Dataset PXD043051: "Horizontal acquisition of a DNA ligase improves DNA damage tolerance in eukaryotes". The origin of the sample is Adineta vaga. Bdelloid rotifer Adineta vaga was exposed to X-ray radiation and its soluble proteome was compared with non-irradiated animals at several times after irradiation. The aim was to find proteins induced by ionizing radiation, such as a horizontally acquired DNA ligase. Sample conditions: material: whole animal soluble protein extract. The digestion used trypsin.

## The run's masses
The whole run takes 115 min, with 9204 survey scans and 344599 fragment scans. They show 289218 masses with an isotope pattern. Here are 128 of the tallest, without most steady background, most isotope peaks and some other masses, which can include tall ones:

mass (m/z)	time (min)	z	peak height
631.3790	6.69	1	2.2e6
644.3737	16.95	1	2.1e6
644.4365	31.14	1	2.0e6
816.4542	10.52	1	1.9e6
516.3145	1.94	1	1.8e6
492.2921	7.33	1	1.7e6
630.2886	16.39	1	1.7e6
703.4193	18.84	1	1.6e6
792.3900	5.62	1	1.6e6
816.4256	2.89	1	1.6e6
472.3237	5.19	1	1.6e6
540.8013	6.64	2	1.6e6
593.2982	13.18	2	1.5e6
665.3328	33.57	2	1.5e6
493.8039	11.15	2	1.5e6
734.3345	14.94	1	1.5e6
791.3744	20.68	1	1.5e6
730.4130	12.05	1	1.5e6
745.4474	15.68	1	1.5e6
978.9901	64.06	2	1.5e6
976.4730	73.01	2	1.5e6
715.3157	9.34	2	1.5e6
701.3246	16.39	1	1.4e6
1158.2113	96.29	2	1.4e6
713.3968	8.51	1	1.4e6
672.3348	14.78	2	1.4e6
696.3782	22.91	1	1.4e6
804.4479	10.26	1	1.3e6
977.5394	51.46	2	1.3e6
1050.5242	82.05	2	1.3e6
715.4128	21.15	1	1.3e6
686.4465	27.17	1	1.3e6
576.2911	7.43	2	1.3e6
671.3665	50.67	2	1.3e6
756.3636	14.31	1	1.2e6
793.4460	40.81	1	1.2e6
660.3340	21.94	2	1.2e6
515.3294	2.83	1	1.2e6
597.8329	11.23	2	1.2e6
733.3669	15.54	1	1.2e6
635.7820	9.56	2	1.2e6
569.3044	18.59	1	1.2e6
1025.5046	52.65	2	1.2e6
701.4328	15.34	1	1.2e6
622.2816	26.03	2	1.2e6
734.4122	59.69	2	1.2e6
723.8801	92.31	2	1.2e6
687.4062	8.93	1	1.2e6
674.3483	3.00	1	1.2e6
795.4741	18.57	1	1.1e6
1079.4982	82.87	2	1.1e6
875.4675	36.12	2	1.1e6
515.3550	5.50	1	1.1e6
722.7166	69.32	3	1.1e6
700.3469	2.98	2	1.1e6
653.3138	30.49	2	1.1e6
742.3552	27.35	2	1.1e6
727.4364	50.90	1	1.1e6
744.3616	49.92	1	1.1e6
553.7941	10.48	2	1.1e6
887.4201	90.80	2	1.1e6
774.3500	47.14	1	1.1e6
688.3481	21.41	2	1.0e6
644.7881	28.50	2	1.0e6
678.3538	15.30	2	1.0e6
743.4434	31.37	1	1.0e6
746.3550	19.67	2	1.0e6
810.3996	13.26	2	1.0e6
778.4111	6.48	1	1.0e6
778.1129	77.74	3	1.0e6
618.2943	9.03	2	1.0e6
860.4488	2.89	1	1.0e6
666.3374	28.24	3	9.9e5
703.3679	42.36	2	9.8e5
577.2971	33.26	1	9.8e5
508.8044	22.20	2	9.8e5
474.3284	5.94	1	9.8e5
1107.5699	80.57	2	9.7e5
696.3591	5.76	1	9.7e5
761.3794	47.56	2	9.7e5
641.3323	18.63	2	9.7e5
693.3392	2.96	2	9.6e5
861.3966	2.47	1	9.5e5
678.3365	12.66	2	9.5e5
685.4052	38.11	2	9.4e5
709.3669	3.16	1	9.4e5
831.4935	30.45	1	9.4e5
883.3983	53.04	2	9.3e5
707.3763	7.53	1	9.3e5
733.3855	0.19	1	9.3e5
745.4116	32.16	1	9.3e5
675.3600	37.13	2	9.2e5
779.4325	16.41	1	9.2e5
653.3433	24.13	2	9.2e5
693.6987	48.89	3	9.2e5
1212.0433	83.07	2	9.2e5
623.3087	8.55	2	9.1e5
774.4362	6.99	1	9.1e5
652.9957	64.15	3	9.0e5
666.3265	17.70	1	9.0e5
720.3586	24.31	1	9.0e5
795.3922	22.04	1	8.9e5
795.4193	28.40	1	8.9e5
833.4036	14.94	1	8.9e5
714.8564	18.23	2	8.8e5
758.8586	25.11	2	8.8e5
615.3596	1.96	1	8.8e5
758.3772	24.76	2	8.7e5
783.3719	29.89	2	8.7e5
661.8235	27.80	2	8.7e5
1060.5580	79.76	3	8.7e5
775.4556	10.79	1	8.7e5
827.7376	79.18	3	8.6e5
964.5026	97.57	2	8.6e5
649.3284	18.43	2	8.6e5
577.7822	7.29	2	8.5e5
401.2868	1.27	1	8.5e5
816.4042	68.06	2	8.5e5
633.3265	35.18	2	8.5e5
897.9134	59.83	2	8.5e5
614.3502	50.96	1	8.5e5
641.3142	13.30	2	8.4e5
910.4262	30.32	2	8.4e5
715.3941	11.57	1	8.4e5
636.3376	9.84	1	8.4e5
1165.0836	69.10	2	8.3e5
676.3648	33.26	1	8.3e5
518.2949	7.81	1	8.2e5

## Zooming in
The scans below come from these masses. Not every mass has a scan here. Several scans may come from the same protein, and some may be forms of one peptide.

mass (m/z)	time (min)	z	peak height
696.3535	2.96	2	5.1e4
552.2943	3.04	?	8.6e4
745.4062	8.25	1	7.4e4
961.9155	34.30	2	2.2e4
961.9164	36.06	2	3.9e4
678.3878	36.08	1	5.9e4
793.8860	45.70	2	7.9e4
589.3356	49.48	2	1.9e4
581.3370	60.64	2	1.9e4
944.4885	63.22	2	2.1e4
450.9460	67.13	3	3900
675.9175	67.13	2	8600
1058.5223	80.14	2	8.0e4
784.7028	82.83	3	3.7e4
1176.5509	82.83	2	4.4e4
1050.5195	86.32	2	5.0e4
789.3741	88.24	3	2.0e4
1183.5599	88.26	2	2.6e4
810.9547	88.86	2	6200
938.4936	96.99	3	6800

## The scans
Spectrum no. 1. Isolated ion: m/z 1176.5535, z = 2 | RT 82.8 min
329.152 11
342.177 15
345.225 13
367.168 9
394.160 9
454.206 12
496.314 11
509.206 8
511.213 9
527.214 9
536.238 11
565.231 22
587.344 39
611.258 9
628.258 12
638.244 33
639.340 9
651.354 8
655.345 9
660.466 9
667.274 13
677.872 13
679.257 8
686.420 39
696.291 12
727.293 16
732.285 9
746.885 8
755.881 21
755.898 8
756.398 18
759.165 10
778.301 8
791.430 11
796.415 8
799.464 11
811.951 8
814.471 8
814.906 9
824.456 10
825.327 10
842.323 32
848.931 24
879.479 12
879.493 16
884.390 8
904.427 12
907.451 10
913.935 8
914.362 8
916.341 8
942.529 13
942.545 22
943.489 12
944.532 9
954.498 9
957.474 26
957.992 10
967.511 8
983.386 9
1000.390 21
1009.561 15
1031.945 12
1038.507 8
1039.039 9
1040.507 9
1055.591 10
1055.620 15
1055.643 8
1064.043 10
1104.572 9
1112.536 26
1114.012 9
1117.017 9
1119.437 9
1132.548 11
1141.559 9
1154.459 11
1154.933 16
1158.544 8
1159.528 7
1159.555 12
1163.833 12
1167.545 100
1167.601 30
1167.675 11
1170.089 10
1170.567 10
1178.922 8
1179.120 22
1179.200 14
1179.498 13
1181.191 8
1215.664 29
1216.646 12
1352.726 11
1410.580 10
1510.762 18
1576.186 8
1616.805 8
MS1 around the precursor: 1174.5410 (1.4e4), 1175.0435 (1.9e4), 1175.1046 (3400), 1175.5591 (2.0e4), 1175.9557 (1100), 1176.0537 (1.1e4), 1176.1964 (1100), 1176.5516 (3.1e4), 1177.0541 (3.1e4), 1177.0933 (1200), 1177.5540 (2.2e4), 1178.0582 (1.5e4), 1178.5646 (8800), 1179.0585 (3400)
Assignment: EFYSEADASHC(cam)IQQVLEAVR
Confidence in the match: almost certain, 99%
Other possibilities: none found
Source protein: a variant or close relative of calcium/calmodulin-dependent protein kinase (EDS130_LOCUS22156, A0A814S9Q5, Adineta ricciae)
Ions assigned: 345.225 y3 | 509.206 b4-H2O | 527.214 b4 | 587.344 y5 | 638.244 b5-H2O | 686.420 y6 | 727.293 b6 | 746.885 y13-H2O++ | 755.898 y13++ | 814.471 y7 | 825.327 b14-NH3++ | 842.323 b7 | 848.931 y15++ | 904.427 y16-H2O++ | 942.529 y8 | 1000.390 b9 | 1038.507 y18++ | 1055.620 y9 | 1119.437 b10-H2O | 1167.545 precursor-H2O++ | 1215.664 y10 | 1352.726 y11 | 1410.580 b12 | 1510.762 y13

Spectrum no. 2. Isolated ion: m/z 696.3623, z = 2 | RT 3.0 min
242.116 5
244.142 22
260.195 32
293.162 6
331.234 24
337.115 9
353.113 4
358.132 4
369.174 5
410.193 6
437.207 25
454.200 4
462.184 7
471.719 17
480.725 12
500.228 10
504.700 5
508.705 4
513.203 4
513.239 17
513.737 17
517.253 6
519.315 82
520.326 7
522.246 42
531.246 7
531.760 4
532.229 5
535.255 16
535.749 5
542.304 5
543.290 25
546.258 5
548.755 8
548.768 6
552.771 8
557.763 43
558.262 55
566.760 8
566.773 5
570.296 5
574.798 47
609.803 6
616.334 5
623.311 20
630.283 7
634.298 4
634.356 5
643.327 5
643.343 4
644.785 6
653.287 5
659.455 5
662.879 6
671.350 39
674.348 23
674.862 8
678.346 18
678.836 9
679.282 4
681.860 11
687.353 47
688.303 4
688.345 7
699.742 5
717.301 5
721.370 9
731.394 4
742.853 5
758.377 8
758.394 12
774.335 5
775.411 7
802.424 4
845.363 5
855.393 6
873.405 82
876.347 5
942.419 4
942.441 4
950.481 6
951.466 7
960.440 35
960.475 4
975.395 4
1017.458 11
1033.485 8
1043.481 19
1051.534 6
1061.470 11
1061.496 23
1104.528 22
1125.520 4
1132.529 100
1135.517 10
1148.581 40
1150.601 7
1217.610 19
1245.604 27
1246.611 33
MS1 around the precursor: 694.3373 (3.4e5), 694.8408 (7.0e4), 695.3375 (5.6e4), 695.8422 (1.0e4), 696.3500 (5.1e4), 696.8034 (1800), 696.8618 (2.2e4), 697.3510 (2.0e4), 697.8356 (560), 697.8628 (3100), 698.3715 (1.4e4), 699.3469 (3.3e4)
Assignment: SRPTTQSDSSVVK
Confidence in the match: almost certain, 99%
Other possibilities: none found
Source protein: a variant or close relative of calcium/calmodulin-dependent protein kinase (EDS130_LOCUS22156, A0A814S9Q5, Adineta ricciae)
Ions assigned: 244.142 b2 | 437.207 b8++ | 471.719 b9-H2O++ | 480.725 b9++ | 519.315 y5 | 543.290 b5 | 574.798 y11++ | 616.334 y6-H2O | 623.311 b12++ | 671.350 b6 | 687.353 precursor-H2O++ | 721.370 y7 | 758.377 b7 | 855.393 b8-H2O | 873.405 b8 | 942.419 b9-H2O | 950.481 y9 | 960.440 b9 | 1051.534 y10 | 1148.581 y11 | 1217.610 a12 | 1245.604 b12 | 1246.611 b12 isotope

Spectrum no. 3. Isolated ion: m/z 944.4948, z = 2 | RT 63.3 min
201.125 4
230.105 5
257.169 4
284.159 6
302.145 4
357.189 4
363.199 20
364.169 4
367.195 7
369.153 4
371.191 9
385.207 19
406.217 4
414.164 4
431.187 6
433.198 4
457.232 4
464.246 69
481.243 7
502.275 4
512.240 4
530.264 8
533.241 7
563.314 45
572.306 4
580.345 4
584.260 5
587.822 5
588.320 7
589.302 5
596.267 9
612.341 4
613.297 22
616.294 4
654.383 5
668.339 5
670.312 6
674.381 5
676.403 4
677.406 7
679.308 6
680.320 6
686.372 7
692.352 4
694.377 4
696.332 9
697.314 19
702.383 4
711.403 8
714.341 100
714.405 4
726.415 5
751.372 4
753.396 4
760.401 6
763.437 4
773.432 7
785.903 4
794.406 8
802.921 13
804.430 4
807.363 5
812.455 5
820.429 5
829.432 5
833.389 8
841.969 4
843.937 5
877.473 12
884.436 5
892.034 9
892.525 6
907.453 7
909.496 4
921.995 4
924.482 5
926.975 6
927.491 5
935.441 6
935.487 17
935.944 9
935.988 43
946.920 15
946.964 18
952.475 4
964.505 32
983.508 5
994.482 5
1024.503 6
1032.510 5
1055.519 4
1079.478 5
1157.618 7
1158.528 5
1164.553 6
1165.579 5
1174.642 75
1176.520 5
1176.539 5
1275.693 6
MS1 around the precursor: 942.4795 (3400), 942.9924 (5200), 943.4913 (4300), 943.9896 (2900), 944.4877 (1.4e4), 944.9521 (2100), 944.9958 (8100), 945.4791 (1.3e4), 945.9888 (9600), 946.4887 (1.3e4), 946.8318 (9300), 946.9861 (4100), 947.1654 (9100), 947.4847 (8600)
Assignment: (ac)-AAVTNNTPISNSIVTSTR
Confidence in the match: almost certain, 99%
Other possibilities: none found
Source protein: calcium/calmodulin-dependent protein kinase (EDS130_LOCUS22156, A0A814S9Q5, Adineta ricciae)
Ions assigned: 201.125 int VT | 284.159 b3 | 363.199 y3 | 367.195 b4-H2O | 385.207 b4 | 431.187 int TNNT | 464.246 y4 | 481.243 b5-H2O | 563.314 y5 | 587.822 y11++ | 588.320 y11++ isotope | 596.267 b6-NH3 | 613.297 b6 | 676.403 y6 | 686.372 y13-H2O++ | 696.332 b7-H2O | 697.314 b7-NH3 | 714.341 b7 | 763.437 y7 | 794.406 y15-NH3++ | 802.921 y15++ | 843.937 y16-NH3++ | 877.473 y8 | 907.453 b9-NH3 | 924.482 b9 | 935.487 precursor-H2O++ | 935.988 precursor-NH3++ | 964.505 y9 | 994.482 b10-NH3 | 1157.618 y11-NH3 | 1174.642 y11 | 1275.693 y12
Probable second peptide in the scan: AIADIKNDFEALSQAQR (2+, m/z 945.49): 371.191 b4 | 502.275 y4 | 589.302 y5 | 726.415 b7

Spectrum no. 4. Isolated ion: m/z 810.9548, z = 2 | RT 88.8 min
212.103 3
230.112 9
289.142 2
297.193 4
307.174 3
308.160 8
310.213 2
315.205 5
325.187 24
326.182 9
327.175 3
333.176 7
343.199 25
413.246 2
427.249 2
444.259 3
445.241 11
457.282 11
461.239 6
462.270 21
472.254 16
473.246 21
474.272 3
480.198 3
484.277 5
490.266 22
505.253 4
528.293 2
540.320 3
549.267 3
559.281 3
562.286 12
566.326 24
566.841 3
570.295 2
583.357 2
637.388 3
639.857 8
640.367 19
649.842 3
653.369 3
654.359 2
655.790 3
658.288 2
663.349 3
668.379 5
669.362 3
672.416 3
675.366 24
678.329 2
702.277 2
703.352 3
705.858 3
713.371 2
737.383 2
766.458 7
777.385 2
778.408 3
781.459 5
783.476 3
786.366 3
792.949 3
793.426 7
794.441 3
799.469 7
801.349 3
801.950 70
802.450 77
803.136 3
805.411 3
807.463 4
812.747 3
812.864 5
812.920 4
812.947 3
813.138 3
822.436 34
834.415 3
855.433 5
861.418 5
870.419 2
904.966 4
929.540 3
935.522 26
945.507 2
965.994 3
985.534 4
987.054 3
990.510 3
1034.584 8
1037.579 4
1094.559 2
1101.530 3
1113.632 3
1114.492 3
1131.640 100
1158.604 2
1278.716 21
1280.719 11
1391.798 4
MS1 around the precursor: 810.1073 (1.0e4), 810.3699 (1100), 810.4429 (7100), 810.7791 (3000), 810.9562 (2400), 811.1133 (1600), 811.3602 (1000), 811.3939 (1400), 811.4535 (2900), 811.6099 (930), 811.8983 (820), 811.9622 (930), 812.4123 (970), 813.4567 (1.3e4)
Assignment: QTLFPVLFLTQGEK
Confidence in the match: almost certain, 99%
Other possibilities: none found
Source protein: Glycerophosphocholine phosphodiesterase GPCPD1 (IZO911_LOCUS25686, A0A814SKT3, Adineta steineri)
Ions assigned: 212.103 b2-H2O | 230.112 b2 | 310.213 int PVL | 315.205 a3 | 325.187 b3-H2O | 333.176 y3 | 343.199 b3 | 457.282 int LFPV | 461.239 y4 | 462.270 a4 | 472.254 b4-H2O | 473.246 b4-NH3 | 490.266 b4 | 562.286 y5 | 566.326 y10++ | 570.295 b5-NH3 | 639.857 y11++ | 668.379 b6-H2O | 669.362 b6-NH3 | 675.366 y6 | 781.459 b7-H2O | 799.469 b7 | 801.950 precursor-H2O++ | 802.450 precursor-NH3++ | 805.411 y7-NH3 | 822.436 y7 | 935.522 y8 | 1034.584 y9 | 1113.632 y10-H2O | 1131.640 y10 | 1278.716 y11 | 1391.798 y12

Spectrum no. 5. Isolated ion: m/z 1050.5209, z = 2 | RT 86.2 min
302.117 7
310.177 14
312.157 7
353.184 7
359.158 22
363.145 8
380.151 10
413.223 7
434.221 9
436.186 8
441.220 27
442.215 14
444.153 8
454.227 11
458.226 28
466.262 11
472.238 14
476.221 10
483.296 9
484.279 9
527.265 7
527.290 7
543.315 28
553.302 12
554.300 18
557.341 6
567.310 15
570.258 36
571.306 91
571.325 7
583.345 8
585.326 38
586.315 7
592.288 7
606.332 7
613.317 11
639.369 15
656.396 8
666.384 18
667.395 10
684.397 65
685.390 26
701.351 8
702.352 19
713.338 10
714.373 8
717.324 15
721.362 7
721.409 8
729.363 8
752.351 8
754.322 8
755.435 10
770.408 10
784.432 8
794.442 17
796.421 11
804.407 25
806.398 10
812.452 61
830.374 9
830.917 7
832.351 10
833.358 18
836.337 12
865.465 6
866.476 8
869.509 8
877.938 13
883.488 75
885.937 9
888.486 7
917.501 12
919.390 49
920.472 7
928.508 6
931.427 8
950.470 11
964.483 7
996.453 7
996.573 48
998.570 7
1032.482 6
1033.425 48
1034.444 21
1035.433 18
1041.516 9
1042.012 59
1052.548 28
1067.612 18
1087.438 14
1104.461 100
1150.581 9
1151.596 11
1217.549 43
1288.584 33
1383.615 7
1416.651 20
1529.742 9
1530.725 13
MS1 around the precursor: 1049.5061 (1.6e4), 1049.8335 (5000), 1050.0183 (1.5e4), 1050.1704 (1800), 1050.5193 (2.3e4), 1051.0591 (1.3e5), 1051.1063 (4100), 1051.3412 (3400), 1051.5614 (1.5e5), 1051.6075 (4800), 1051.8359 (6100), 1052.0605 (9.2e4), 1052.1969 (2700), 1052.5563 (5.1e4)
Assignment: VTEQLLQAIANSDFEMYK
Confidence in the match: almost certain, 99%
Other possibilities: none found
Source protein: a variant or close relative of calcium/calmodulin-dependent protein kinase (EDS130_LOCUS22156, A0A814S9Q5, Adineta ricciae)
Ions assigned: 310.177 y2 | 312.157 b3-H2O | 359.158 int TEQ | 441.220 y3 | 458.226 b4 | 472.238 int TEQL | 483.296 int QLLQ | 484.279 int EQLL | 543.315 a5 | 553.302 b5-H2O | 570.258 y4 | 571.306 b5 | 656.396 a6 | 666.384 b6-H2O | 684.397 b6 | 717.324 y5 | 794.442 b7-H2O | 812.452 b7 | 832.351 y6 | 865.465 b8-H2O | 866.476 b8-NH3 | 883.488 b8 | 885.937 y15++ | 919.390 y7 | 950.470 y16++ | 996.573 b9 | 1033.425 y8 | 1041.516 precursor-H2O++ | 1042.012 precursor-NH3++ | 1067.612 b10 | 1087.438 y9-NH3 | 1104.461 y9 | 1217.549 y10 | 1288.584 y11 | 1416.651 y12 | 1529.742 y13

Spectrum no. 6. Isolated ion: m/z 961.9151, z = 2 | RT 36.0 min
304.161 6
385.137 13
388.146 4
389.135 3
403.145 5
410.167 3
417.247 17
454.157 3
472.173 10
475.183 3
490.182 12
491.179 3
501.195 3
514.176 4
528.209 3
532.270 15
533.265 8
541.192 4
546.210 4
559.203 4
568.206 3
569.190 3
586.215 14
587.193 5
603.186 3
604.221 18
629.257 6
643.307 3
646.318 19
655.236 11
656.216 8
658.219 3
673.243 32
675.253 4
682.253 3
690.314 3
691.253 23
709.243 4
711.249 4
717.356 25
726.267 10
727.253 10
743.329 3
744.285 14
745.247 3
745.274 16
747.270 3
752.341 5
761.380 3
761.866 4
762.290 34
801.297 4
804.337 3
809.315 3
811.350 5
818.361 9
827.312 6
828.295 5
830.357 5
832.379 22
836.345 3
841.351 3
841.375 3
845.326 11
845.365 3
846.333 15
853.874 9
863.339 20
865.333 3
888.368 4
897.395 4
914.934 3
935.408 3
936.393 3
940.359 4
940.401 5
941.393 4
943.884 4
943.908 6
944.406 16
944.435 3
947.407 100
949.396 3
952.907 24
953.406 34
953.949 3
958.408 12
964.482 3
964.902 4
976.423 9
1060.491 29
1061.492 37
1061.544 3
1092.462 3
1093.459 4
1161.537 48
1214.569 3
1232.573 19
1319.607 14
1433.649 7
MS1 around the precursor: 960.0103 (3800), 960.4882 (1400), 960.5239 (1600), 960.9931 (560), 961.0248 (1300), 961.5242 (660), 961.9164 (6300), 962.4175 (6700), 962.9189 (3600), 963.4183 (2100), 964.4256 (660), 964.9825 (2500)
Assignment: ESADSNSATIDDANDLER
Confidence in the match: almost certain, 99%
Other possibilities: none found
Source protein: a variant or close relative of calcium/calmodulin-dependent protein kinase (EDS130_LOCUS22156, A0A814S9Q5, Adineta ricciae)
Ions assigned: 304.161 y2 | 385.137 b4-H2O | 388.146 int ADSN | 403.145 b4 | 417.247 y3 | 472.173 b5-H2O | 490.182 b5 | 532.270 y4 | 586.215 b6-H2O | 587.193 b6-NH3 | 604.221 b6 | 646.318 y5 | 673.243 b7-H2O | 691.253 b7 | 717.356 y6 | 744.285 b8-H2O | 762.290 b8 | 818.361 y15++ | 832.379 y7 | 845.326 b9-H2O | 845.365 y16-NH3++ | 853.874 y16++ | 863.339 b9 | 897.395 y17++ | 947.407 y8 | 952.907 precursor-H2O++ | 953.406 precursor-NH3++ | 958.408 b10-H2O | 976.423 b10 | 1060.491 y9 | 1061.492 y9 isotope | 1161.537 y10 | 1214.569 y11-H2O | 1232.573 y11 | 1319.607 y12 | 1433.649 y13

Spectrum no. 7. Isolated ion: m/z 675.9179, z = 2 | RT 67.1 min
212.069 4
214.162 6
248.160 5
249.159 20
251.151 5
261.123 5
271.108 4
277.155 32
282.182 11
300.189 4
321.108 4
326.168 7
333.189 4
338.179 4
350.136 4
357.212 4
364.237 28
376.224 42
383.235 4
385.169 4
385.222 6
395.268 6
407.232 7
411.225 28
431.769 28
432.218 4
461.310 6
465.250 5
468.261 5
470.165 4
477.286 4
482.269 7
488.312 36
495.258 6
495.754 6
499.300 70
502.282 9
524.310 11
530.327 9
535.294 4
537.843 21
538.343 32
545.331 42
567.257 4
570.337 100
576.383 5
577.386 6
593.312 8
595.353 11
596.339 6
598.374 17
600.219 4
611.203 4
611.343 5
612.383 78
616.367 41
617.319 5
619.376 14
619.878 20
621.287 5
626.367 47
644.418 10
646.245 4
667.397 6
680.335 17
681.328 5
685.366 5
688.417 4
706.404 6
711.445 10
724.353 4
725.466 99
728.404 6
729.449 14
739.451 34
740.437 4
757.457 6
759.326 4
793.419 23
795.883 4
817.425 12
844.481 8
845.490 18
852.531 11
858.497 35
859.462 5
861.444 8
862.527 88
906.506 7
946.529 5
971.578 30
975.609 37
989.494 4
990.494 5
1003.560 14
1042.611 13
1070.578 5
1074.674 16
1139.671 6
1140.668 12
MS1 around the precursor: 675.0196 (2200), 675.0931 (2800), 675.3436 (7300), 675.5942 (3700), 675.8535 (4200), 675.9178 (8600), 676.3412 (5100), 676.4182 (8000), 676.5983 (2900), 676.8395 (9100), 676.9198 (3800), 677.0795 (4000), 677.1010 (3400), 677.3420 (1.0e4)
Assignment: LYVIHLLPNLR
Confidence in the match: almost certain, 99%
Other possibilities: none found
Source protein: a variant or close relative of U2A'/phosphoprotein 32 family A C-terminal domain-containing protein (EDS130_LOCUS6947, A0A814MF22, Adineta ricciae)
Ions assigned: 249.159 a2 | 251.151 int IH | 277.155 b2 | 364.237 int IHL | 376.224 b3 | 385.222 y3-NH3 | 431.769 y7++ | 482.269 y4-NH3 | 488.312 y8++ | 499.300 y4 | 537.843 y9++ | 595.353 y5-NH3 | 598.374 a5 | 612.383 y5 | 619.376 y10++ | 619.878 y10++ isotope | 626.367 b5 | 725.466 y6 | 739.451 b6 | 852.531 b7 | 862.527 y7 | 975.609 y8 | 1074.674 y9
Probable second peptide in the scan: TC(cam)IHHLVQPFPDGSYTSNIELLR (4+, m/z 675.09): 530.327 y4 | 757.457 y6 | 861.444 b7 | 989.494 b8

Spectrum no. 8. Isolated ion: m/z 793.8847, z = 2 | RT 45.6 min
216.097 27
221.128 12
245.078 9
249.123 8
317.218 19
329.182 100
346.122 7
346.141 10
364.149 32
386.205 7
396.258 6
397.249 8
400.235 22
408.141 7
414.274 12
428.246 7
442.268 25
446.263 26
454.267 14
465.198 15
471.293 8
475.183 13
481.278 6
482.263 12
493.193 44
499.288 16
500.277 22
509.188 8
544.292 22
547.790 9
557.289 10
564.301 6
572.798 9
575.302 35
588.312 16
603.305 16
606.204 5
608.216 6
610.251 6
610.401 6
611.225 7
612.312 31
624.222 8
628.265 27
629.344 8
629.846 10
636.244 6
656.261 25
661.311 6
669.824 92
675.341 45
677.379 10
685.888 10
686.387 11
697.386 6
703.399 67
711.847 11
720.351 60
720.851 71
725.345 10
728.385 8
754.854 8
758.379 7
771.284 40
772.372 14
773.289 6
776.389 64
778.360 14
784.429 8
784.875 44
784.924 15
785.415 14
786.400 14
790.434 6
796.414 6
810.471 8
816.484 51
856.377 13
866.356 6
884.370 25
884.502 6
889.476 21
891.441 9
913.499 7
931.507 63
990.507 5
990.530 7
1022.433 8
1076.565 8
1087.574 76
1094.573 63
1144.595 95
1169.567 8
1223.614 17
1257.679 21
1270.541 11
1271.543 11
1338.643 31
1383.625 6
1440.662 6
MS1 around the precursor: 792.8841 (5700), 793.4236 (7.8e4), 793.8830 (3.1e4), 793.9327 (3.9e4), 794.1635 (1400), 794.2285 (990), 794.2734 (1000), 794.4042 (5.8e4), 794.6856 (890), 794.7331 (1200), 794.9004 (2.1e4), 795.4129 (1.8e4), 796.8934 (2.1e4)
Assignment: FTDEYDLKEELGK
Confidence in the match: almost certain, 99%
Other possibilities: none found
Source protein: calcium/calmodulin-dependent protein kinase (EDS130_LOCUS22156, A0A814S9Q5, Adineta ricciae)
Ions assigned: 221.128 a2 | 245.078 int DE | 249.123 b2 | 317.218 y3 | 346.122 int TDE | 346.141 b3-H2O | 364.149 b3 | 400.235 y7-NH3++ | 408.141 int DEY | 428.246 y4-H2O | 446.263 y4 | 465.198 a4 | 475.183 b4-H2O | 493.193 b4 | 509.188 int TDEY | 547.790 y9++ | 557.289 y5-H2O | 575.302 y5 | 603.305 y10-H2O++ | 612.312 y10++ | 628.265 a5 | 656.261 b5 | 661.311 y11-NH3++ | 669.824 y11++ | 703.399 y6 | 711.847 y12-NH3++ | 720.351 y12++ | 720.851 y12++ isotope | 771.284 b6 | 784.875 precursor-H2O++ | 816.484 y7 | 856.377 a7 | 866.356 b7-H2O | 884.370 b7 | 913.499 y8-H2O | 931.507 y8 | 1076.565 y9-H2O | 1094.573 y9 | 1223.614 y10 | 1270.541 b10 | 1271.543 b10 isotope | 1338.643 y11 | 1383.625 b11 | 1440.662 b12

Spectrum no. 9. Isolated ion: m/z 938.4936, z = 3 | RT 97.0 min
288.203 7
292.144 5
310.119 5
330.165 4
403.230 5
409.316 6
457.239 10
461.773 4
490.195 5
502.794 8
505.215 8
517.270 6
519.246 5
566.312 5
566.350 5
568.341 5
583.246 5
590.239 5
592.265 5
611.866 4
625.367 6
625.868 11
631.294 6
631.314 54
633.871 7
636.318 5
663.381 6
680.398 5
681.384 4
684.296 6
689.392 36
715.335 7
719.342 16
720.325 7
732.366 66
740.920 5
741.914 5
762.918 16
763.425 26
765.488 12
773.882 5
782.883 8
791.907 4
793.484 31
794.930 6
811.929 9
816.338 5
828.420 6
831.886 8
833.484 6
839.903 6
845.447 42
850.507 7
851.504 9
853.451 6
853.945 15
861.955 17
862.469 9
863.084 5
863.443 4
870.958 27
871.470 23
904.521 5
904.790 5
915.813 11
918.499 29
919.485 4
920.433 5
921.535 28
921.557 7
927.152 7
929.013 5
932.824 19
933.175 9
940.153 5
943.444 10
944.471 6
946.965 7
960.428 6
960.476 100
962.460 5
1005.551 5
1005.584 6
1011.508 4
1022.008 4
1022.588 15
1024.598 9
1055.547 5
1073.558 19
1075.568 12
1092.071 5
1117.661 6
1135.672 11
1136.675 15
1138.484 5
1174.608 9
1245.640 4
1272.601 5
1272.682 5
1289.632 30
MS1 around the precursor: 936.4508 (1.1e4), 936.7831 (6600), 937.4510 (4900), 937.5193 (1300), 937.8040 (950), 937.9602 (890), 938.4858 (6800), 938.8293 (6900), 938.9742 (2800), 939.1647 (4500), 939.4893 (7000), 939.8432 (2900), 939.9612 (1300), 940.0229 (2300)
Assignment: IPLIENLGATLNQFDTLDLTNNDLR
Confidence in the match: almost certain, 99%
Other possibilities: none found
Source protein: U2A'/phosphoprotein 32 family A C-terminal domain-containing protein (EDS130_LOCUS6947, A0A814MF22, Adineta ricciae)
Ions assigned: 288.203 y2 | 330.165 int DTL | 403.230 y3 | 457.239 int TLNQ | 517.270 y4 | 566.350 b5 | 631.314 y5 | 636.318 y11-H2O++ | 680.398 b6 | 715.335 y6-NH3 | 732.366 y6 | 765.488 a7 | 773.882 y13-H2O++ | 782.883 y13++ | 793.484 b7 | 828.420 y7-NH3 | 833.484 b8-NH3 | 839.903 y14++ | 845.447 y7 | 850.507 b8 | 904.521 b9-NH3 | 921.535 b9 | 932.824 precursor-NH3+++ | 943.444 y8-NH3 | 946.965 y16++ | 960.476 y8 | 1005.551 b10-NH3 | 1022.588 b10 | 1055.547 y9-H2O | 1073.558 y9 | 1117.661 b11-H2O | 1135.672 b11 | 1136.675 b11 isotope | 1174.608 y10 | 1245.640 y22++ | 1272.601 y11-NH3 | 1289.632 y11

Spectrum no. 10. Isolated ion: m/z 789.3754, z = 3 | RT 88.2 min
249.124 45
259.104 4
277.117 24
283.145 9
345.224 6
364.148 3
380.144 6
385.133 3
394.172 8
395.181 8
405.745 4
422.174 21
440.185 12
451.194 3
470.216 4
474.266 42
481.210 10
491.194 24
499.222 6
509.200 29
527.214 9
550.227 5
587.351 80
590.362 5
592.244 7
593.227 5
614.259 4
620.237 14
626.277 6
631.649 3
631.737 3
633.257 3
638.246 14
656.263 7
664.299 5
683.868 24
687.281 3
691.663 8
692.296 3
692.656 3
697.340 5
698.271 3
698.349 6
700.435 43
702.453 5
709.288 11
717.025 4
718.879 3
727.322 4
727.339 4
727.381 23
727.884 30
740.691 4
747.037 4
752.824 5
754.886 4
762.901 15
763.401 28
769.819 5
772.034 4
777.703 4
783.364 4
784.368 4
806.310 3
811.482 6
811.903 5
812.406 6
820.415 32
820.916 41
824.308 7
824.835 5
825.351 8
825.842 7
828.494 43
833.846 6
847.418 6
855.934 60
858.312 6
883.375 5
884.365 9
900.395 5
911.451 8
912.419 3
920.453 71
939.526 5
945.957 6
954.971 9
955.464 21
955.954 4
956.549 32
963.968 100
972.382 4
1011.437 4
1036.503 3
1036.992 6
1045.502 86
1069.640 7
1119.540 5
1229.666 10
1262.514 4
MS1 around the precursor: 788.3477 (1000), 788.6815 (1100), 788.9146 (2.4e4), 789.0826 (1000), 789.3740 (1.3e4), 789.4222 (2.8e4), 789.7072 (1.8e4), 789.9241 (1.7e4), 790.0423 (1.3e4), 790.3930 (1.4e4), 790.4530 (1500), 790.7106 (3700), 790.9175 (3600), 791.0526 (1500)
Assignment: EFYSEADASHC(cam)IQQILEAVR
Confidence in the match: almost certain, 99%
Other possibilities: none found
Source protein: calcium/calmodulin-dependent protein kinase (EDS130_LOCUS22156, A0A814S9Q5, Adineta ricciae)
Ions assigned: 249.124 a2 | 259.104 b2-H2O | 277.117 b2 | 345.224 y3 | 380.144 int YSE | 405.745 y7-H2O++ | 422.174 b3-H2O | 440.185 b3 | 474.266 y4 | 499.222 a4 | 509.200 b4-H2O | 527.214 b4 | 587.351 y5 | 638.246 b5-H2O | 656.263 b5 | 683.868 y11++ | 697.340 y18+++ | 700.435 y6 | 709.288 b6-H2O | 727.381 y12++ | 727.884 y12++ isotope | 762.901 y13++ | 769.819 b13++ | 783.364 precursor-H2O+++ | 811.903 y14-NH3++ | 812.406 y14-NH3++ isotope | 820.415 y14++ | 820.916 y14++ isotope | 824.308 b7-H2O | 824.835 b14-H2O++ | 828.494 y7 | 833.846 b14++ | 847.418 y15-NH3++ | 855.934 y15++ | 911.451 y16-H2O++ | 920.453 y16++ | 939.526 y8-NH3 | 954.971 y17-H2O++ | 955.464 y17-NH3++ | 956.549 y8 | 963.968 y17++ | 1036.503 y18-H2O++ | 1036.992 y18-NH3++ | 1045.502 y18++ | 1069.640 y9 | 1229.666 y10

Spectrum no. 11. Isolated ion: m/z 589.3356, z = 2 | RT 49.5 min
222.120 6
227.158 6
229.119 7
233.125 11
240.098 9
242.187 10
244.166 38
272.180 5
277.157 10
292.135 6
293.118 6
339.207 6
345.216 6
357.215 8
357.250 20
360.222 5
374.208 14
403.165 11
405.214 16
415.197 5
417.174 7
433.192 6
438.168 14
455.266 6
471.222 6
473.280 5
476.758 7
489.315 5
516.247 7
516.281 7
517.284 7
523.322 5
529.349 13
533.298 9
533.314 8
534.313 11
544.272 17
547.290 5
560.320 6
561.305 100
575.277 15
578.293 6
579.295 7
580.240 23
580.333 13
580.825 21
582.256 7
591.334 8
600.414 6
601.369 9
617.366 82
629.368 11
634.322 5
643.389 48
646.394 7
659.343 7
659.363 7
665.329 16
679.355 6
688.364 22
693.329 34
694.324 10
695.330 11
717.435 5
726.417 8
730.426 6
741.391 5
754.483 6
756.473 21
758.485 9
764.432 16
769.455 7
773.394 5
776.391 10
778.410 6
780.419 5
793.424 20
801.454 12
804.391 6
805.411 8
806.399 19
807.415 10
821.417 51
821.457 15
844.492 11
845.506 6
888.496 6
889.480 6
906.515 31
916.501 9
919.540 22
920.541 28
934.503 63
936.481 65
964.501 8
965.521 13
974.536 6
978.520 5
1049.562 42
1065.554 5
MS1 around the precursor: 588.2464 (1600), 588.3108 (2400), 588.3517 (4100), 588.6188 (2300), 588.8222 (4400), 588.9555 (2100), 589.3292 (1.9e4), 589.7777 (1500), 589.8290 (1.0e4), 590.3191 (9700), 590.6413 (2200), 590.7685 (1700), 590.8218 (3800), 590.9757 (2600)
Assignment: KLDGFP(ox)FLPK
Confidence in the match: more likely than not, 75%
Other possibilities: none found
Source protein: U2A'/phosphoprotein 32 family A C-terminal domain-containing protein (EDS130_LOCUS6947, A0A814MF22, Adineta ricciae), if the peptide is right
Ions assigned: 229.119 int LD | 242.187 b2 | 244.166 y2 | 339.207 b3-H2O | 357.215 b3 | 357.250 y3 | 374.208 y6-NH3++ | 516.281 b9++ | 544.272 b5-NH3 | 561.305 b5 | 580.333 precursor-H2O++ | 580.825 precursor-NH3++ | 617.366 y5 | 764.432 y6 | 793.424 a7 | 804.391 b7-NH3 | 821.417 b7 | 821.457 y7 | 916.501 b8-H2O | 934.503 b8 | 936.481 y8 | 1049.562 y9

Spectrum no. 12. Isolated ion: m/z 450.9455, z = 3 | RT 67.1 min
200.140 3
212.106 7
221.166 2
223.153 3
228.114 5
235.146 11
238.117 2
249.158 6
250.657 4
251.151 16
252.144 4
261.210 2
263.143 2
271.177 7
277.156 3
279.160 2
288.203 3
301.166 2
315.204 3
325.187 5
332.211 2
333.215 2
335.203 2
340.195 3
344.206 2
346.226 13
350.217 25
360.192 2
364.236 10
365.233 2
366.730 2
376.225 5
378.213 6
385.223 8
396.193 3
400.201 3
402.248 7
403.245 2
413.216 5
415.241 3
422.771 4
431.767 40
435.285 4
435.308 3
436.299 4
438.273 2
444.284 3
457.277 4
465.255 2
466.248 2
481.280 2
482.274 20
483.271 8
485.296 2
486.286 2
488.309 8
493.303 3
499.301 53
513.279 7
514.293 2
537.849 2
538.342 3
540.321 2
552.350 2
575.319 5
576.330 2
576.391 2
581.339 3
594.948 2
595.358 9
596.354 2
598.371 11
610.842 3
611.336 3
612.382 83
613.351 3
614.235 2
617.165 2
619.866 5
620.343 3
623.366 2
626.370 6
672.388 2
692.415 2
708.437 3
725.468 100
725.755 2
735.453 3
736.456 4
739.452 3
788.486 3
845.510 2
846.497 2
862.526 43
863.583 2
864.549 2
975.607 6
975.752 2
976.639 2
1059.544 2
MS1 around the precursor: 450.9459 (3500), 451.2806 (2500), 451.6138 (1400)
The same neutral mass as scan 7, at another charge and at about the same time. The peaks in common include scan 7's y4, y5, y6, y7, y7++, y8, y8++ and y9++.
Assignment: LYVIHLLPNLR
Confidence in the match: almost certain, 99%
Other possibilities: none found
Source protein: a variant or close relative of U2A'/phosphoprotein 32 family A C-terminal domain-containing protein (EDS130_LOCUS6947, A0A814MF22, Adineta ricciae)
Ions assigned: 212.106 int PN | 249.158 a2 | 251.151 int IH | 271.177 y2-NH3 | 277.156 b2 | 288.203 y2 | 325.187 int LPN | 350.217 int VIH | 364.236 int IHL | 376.225 b3 | 385.223 y3-NH3 | 402.248 y3 | 431.767 y7++ | 438.273 int LLPN | 482.274 y4-NH3 | 488.309 y8++ | 499.301 y4 | 513.279 int YVIH | 537.849 y9++ | 595.358 y5-NH3 | 598.371 a5 | 612.382 y5 | 626.370 b5 | 708.437 y6-NH3 | 725.468 y6 | 739.452 b6 | 845.510 y7-NH3 | 862.526 y7 | 975.607 y8

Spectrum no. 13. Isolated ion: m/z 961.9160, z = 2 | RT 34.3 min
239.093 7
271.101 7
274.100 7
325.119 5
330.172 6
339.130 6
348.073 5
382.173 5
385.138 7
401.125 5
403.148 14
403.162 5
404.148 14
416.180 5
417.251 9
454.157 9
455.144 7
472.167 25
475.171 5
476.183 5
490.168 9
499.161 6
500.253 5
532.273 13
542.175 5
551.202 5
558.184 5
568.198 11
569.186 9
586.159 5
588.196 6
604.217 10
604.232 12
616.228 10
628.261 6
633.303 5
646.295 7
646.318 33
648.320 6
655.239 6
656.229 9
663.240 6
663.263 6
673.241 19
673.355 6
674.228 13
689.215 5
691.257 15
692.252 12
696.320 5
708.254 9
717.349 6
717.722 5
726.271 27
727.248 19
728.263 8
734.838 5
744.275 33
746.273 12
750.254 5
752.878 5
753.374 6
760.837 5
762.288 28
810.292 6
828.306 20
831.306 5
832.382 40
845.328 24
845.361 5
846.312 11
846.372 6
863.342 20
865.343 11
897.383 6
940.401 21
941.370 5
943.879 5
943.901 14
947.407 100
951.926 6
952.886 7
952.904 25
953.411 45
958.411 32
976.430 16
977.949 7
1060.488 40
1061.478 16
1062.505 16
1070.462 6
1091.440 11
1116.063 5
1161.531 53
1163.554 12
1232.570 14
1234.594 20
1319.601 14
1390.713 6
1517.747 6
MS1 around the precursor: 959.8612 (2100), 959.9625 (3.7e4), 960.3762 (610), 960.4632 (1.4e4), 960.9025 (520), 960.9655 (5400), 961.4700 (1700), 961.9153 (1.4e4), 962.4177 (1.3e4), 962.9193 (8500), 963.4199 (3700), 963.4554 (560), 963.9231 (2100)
Same precursor as scan 6, but 2 min earlier. Recurring here: that scan's y6, y7, y8, y9, y10, y11, y12 and y17++.
Assignment: ESADSNSATIDDANDLER
Confidence in the match: almost certain, 99%
Other possibilities: none found
Source protein: a variant or close relative of calcium/calmodulin-dependent protein kinase (EDS130_LOCUS22156, A0A814S9Q5, Adineta ricciae)
Ions assigned: 274.100 int SAD | 385.138 b4-H2O | 403.148 b4 | 417.251 y3 | 472.167 b5-H2O | 490.168 b5 | 532.273 y4 | 604.217 b6 | 646.318 y5 | 673.241 b7-H2O | 674.228 b7-NH3 | 691.257 b7 | 717.349 y6 | 744.275 b8-H2O | 760.837 y14++ | 762.288 b8 | 832.382 y7 | 845.328 b9-H2O | 845.361 y16-NH3++ | 846.312 b9-NH3 | 863.342 b9 | 897.383 y17++ | 947.407 y8 | 952.904 precursor-H2O++ | 953.411 precursor-NH3++ | 958.411 b10-H2O | 976.430 b10 | 1060.488 y9 | 1091.440 b11 | 1161.531 y10 | 1232.570 y11 | 1319.601 y12

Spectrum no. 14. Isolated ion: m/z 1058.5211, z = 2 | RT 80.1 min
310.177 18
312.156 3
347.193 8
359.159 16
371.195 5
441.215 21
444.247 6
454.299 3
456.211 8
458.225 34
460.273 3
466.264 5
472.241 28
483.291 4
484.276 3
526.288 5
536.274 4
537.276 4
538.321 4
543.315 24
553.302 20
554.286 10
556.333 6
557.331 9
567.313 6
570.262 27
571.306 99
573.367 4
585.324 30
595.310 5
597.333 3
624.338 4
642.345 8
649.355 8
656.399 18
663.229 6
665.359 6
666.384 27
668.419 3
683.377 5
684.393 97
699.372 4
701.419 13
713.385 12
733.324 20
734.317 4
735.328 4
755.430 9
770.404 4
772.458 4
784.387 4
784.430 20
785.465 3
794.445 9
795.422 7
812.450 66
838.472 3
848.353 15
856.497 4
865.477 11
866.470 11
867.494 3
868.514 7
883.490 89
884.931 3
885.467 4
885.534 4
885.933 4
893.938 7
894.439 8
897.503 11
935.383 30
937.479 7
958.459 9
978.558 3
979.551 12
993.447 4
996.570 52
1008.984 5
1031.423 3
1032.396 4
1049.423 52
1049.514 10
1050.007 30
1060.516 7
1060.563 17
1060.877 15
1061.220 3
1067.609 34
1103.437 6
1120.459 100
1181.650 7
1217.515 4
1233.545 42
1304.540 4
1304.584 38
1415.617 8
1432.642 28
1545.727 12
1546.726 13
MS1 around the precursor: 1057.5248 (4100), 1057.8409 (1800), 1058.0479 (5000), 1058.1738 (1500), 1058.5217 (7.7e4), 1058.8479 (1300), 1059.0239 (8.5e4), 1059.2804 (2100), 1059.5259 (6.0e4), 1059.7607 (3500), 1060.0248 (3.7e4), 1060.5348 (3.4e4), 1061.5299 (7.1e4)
Assignment: VTEQLLQAIANSDYEMYK
Confidence in the match: almost certain, 99%
Other possibilities: none found
Source protein: a variant or close relative of calcium/calmodulin-dependent protein kinase (EDS130_LOCUS22156, A0A814S9Q5, Adineta ricciae)
Ions assigned: 310.177 y2 | 312.156 b3-H2O | 359.159 int TEQ | 371.195 int EQL | 441.215 y3 | 458.225 b4 | 472.241 int TEQL | 483.291 int QLLQ | 484.276 int EQLL | 543.315 a5 | 553.302 b5-H2O | 554.286 b5-NH3 | 570.262 y4 | 571.306 b5 | 656.399 a6 | 666.384 b6-H2O | 684.393 b6 | 733.324 y5 | 794.445 b7-H2O | 795.422 b7-NH3 | 812.450 b7 | 848.353 y6 | 865.477 b8-H2O | 866.470 b8-NH3 | 883.490 b8 | 884.931 y15-H2O++ | 893.938 y15++ | 894.439 y15++ isotope | 935.383 y7 | 958.459 y16++ | 978.558 b9-H2O | 979.551 b9-NH3 | 996.570 b9 | 1008.984 y17++ | 1031.423 y8-H2O | 1032.396 y8-NH3 | 1049.423 y8 | 1049.514 precursor-H2O++ | 1050.007 precursor-NH3++ | 1067.609 b10 | 1103.437 y9-NH3 | 1120.459 y9 | 1181.650 b11 | 1233.545 y10 | 1304.584 y11 | 1415.617 y12-NH3 | 1432.642 y12 | 1545.727 y13 | 1546.726 y13 isotope

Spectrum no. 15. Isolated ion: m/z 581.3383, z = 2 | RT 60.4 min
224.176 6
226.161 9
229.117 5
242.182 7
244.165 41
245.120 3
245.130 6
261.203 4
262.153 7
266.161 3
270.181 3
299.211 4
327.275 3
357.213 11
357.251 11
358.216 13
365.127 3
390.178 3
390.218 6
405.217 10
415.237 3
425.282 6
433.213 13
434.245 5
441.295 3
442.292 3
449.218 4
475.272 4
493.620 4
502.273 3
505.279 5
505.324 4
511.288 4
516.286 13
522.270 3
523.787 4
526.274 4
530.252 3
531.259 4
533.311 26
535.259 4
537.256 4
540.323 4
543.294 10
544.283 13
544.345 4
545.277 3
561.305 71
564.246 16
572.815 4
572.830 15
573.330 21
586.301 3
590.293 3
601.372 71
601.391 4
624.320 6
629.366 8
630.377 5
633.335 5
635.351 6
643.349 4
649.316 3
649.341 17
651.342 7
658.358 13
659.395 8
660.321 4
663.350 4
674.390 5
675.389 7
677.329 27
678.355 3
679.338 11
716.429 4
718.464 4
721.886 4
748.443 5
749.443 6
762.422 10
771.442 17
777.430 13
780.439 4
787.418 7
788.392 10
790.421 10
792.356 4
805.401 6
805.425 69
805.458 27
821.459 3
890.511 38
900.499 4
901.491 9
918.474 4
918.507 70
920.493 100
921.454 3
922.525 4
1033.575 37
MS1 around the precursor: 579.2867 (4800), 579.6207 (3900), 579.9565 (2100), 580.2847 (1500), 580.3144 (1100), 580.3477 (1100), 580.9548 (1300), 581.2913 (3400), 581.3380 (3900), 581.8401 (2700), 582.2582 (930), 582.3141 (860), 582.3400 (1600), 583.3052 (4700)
Assignment: KLDGFPFLPK
Confidence in the match: almost certain, 99%
Other possibilities: none found
Source protein: U2A'/phosphoprotein 32 family A C-terminal domain-containing protein (EDS130_LOCUS6947, A0A814MF22, Adineta ricciae)
Ions assigned: 224.176 b2-H2O | 229.117 int LD | 242.182 b2 | 244.165 y2 | 245.130 int FP | 357.213 b3 | 357.251 y3 | 358.216 int PFL | 449.218 int GFPF | 505.279 int FPFL | 533.311 a5 | 543.294 b5-H2O | 544.283 b5-NH3 | 561.305 b5 | 572.830 precursor-NH3++ | 573.330 precursor-NH3++ isotope | 601.372 y5 | 658.358 b6 | 748.443 y6 | 777.430 a7 | 787.418 b7-H2O | 788.392 b7-NH3 | 805.425 b7 | 805.458 y7 | 890.511 a8 | 900.499 b8-H2O | 901.491 b8-NH3 | 918.507 b8 | 920.493 y8 | 1033.575 y9

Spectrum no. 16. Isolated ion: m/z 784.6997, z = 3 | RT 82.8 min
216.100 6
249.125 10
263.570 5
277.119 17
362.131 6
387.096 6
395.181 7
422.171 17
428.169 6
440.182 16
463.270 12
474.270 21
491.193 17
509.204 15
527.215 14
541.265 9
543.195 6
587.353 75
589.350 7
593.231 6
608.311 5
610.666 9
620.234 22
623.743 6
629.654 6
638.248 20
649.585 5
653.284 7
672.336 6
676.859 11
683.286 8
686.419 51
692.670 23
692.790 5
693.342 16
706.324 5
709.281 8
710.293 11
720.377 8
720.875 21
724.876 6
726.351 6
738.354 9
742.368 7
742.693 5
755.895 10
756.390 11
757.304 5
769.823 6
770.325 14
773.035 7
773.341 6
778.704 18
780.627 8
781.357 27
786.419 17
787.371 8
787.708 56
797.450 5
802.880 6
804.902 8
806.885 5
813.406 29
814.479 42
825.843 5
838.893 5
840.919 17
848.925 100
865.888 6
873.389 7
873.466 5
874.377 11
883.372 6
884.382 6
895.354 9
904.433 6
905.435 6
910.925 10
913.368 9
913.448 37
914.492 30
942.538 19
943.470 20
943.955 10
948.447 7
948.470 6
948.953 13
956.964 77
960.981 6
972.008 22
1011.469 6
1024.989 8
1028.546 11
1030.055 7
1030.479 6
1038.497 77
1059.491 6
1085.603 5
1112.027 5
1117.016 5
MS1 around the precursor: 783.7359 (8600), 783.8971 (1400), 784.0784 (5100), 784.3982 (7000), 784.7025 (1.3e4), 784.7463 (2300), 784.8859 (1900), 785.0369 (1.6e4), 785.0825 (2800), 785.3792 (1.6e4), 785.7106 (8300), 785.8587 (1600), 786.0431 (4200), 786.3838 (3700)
The same neutral mass as scan 1, in a different charge state and at about the same time. Recurring here: scan 1's b4, y5, y6, y7, y8, y13++, y15++ and y18++.
Assignment: EFYSEADASHC(cam)IQQVLEAVR
Confidence in the match: almost certain, 99%
Other possibilities: none found
Source protein: a variant or close relative of calcium/calmodulin-dependent protein kinase (EDS130_LOCUS22156, A0A814S9Q5, Adineta ricciae)
Ions assigned: 249.125 a2 | 277.119 b2 | 422.171 b3-H2O | 440.182 b3 | 474.270 y4 | 509.204 b4-H2O | 527.215 b4 | 587.353 y5 | 638.248 b5-H2O | 676.859 y11++ | 686.419 y6 | 692.670 y18+++ | 709.281 b6-H2O | 720.377 y12++ | 755.895 y13++ | 769.823 b13++ | 778.704 precursor-H2O+++ | 797.450 y7-NH3 | 804.902 y14-NH3++ | 813.406 y14++ | 814.479 y7 | 848.925 y15++ | 874.377 b15-H2O++ | 883.372 b15++ | 895.354 b8-H2O | 904.433 y16-H2O++ | 913.368 b8 | 913.448 y16++ | 942.538 y8 | 948.447 y17-NH3++ | 948.953 y17-NH3++ isotope | 956.964 y17++ | 1038.497 y18++ | 1112.027 y19++

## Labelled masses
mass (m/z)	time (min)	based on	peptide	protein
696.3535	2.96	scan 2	SRPTTQSDSSVVK	a variant or close relative of calcium/calmodulin-dependent protein kinase (A0A814S9Q5)
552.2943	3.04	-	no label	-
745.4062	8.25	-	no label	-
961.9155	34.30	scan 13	ESADSNSATIDDANDLER	a variant or close relative of calcium/calmodulin-dependent protein kinase (A0A814S9Q5)
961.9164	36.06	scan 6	ESADSNSATIDDANDLER	a variant or close relative of calcium/calmodulin-dependent protein kinase (A0A814S9Q5)
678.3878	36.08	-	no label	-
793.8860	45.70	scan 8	FTDEYDLKEELGK	calcium/calmodulin-dependent protein kinase (A0A814S9Q5)
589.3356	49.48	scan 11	KLDGFP(ox)FLPK (uncertain)	U2A'/phosphoprotein 32 family A C-terminal domain-containing protein (A0A814MF22), if the peptide is right
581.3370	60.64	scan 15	KLDGFPFLPK	U2A'/phosphoprotein 32 family A C-terminal domain-containing protein (A0A814MF22)
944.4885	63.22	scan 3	(ac)-AAVTNNTPISNSIVTSTR	calcium/calmodulin-dependent protein kinase (A0A814S9Q5)
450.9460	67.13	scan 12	LYVIHLLPNLR	a variant or close relative of U2A'/phosphoprotein 32 family A C-terminal domain-containing protein (A0A814MF22)
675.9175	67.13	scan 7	LYVIHLLPNLR	a variant or close relative of U2A'/phosphoprotein 32 family A C-terminal domain-containing protein (A0A814MF22)
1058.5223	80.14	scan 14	VTEQLLQAIANSDYEMYK	a variant or close relative of calcium/calmodulin-dependent protein kinase (A0A814S9Q5)
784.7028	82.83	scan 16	EFYSEADASHC(cam)IQQVLEAVR	a variant or close relative of calcium/calmodulin-dependent protein kinase (A0A814S9Q5)
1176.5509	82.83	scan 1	EFYSEADASHC(cam)IQQVLEAVR	a variant or close relative of calcium/calmodulin-dependent protein kinase (A0A814S9Q5)
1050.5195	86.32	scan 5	VTEQLLQAIANSDFEMYK	a variant or close relative of calcium/calmodulin-dependent protein kinase (A0A814S9Q5)
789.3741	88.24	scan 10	EFYSEADASHC(cam)IQQILEAVR	calcium/calmodulin-dependent protein kinase (A0A814S9Q5)
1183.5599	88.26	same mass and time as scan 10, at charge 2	EFYSEADASHC(cam)IQQILEAVR	calcium/calmodulin-dependent protein kinase (A0A814S9Q5)
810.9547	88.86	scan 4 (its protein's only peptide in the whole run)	QTLFPVLFLTQGEK	Glycerophosphocholine phosphodiesterase GPCPD1 (A0A814SKT3) (rests on one peptide)
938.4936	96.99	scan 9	IPLIENLGATLNQFDTLDLTNNDLR	U2A'/phosphoprotein 32 family A C-terminal domain-containing protein (A0A814MF22)

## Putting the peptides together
- Scans 1, 2, 3, 5, 6, 8, 10, 13, 14 and 16: 8 peptides of calcium/calmodulin-dependent protein kinase (EDS130_LOCUS22156, A0A814S9Q5, Adineta ricciae) or of its close relatives.
- Scans 7, 9, 12 and 15: 3 peptides of U2A'/phosphoprotein 32 family A C-terminal domain-containing protein (EDS130_LOCUS6947, A0A814MF22, Adineta ricciae) or of its close relatives. Scan 11 may belong here too.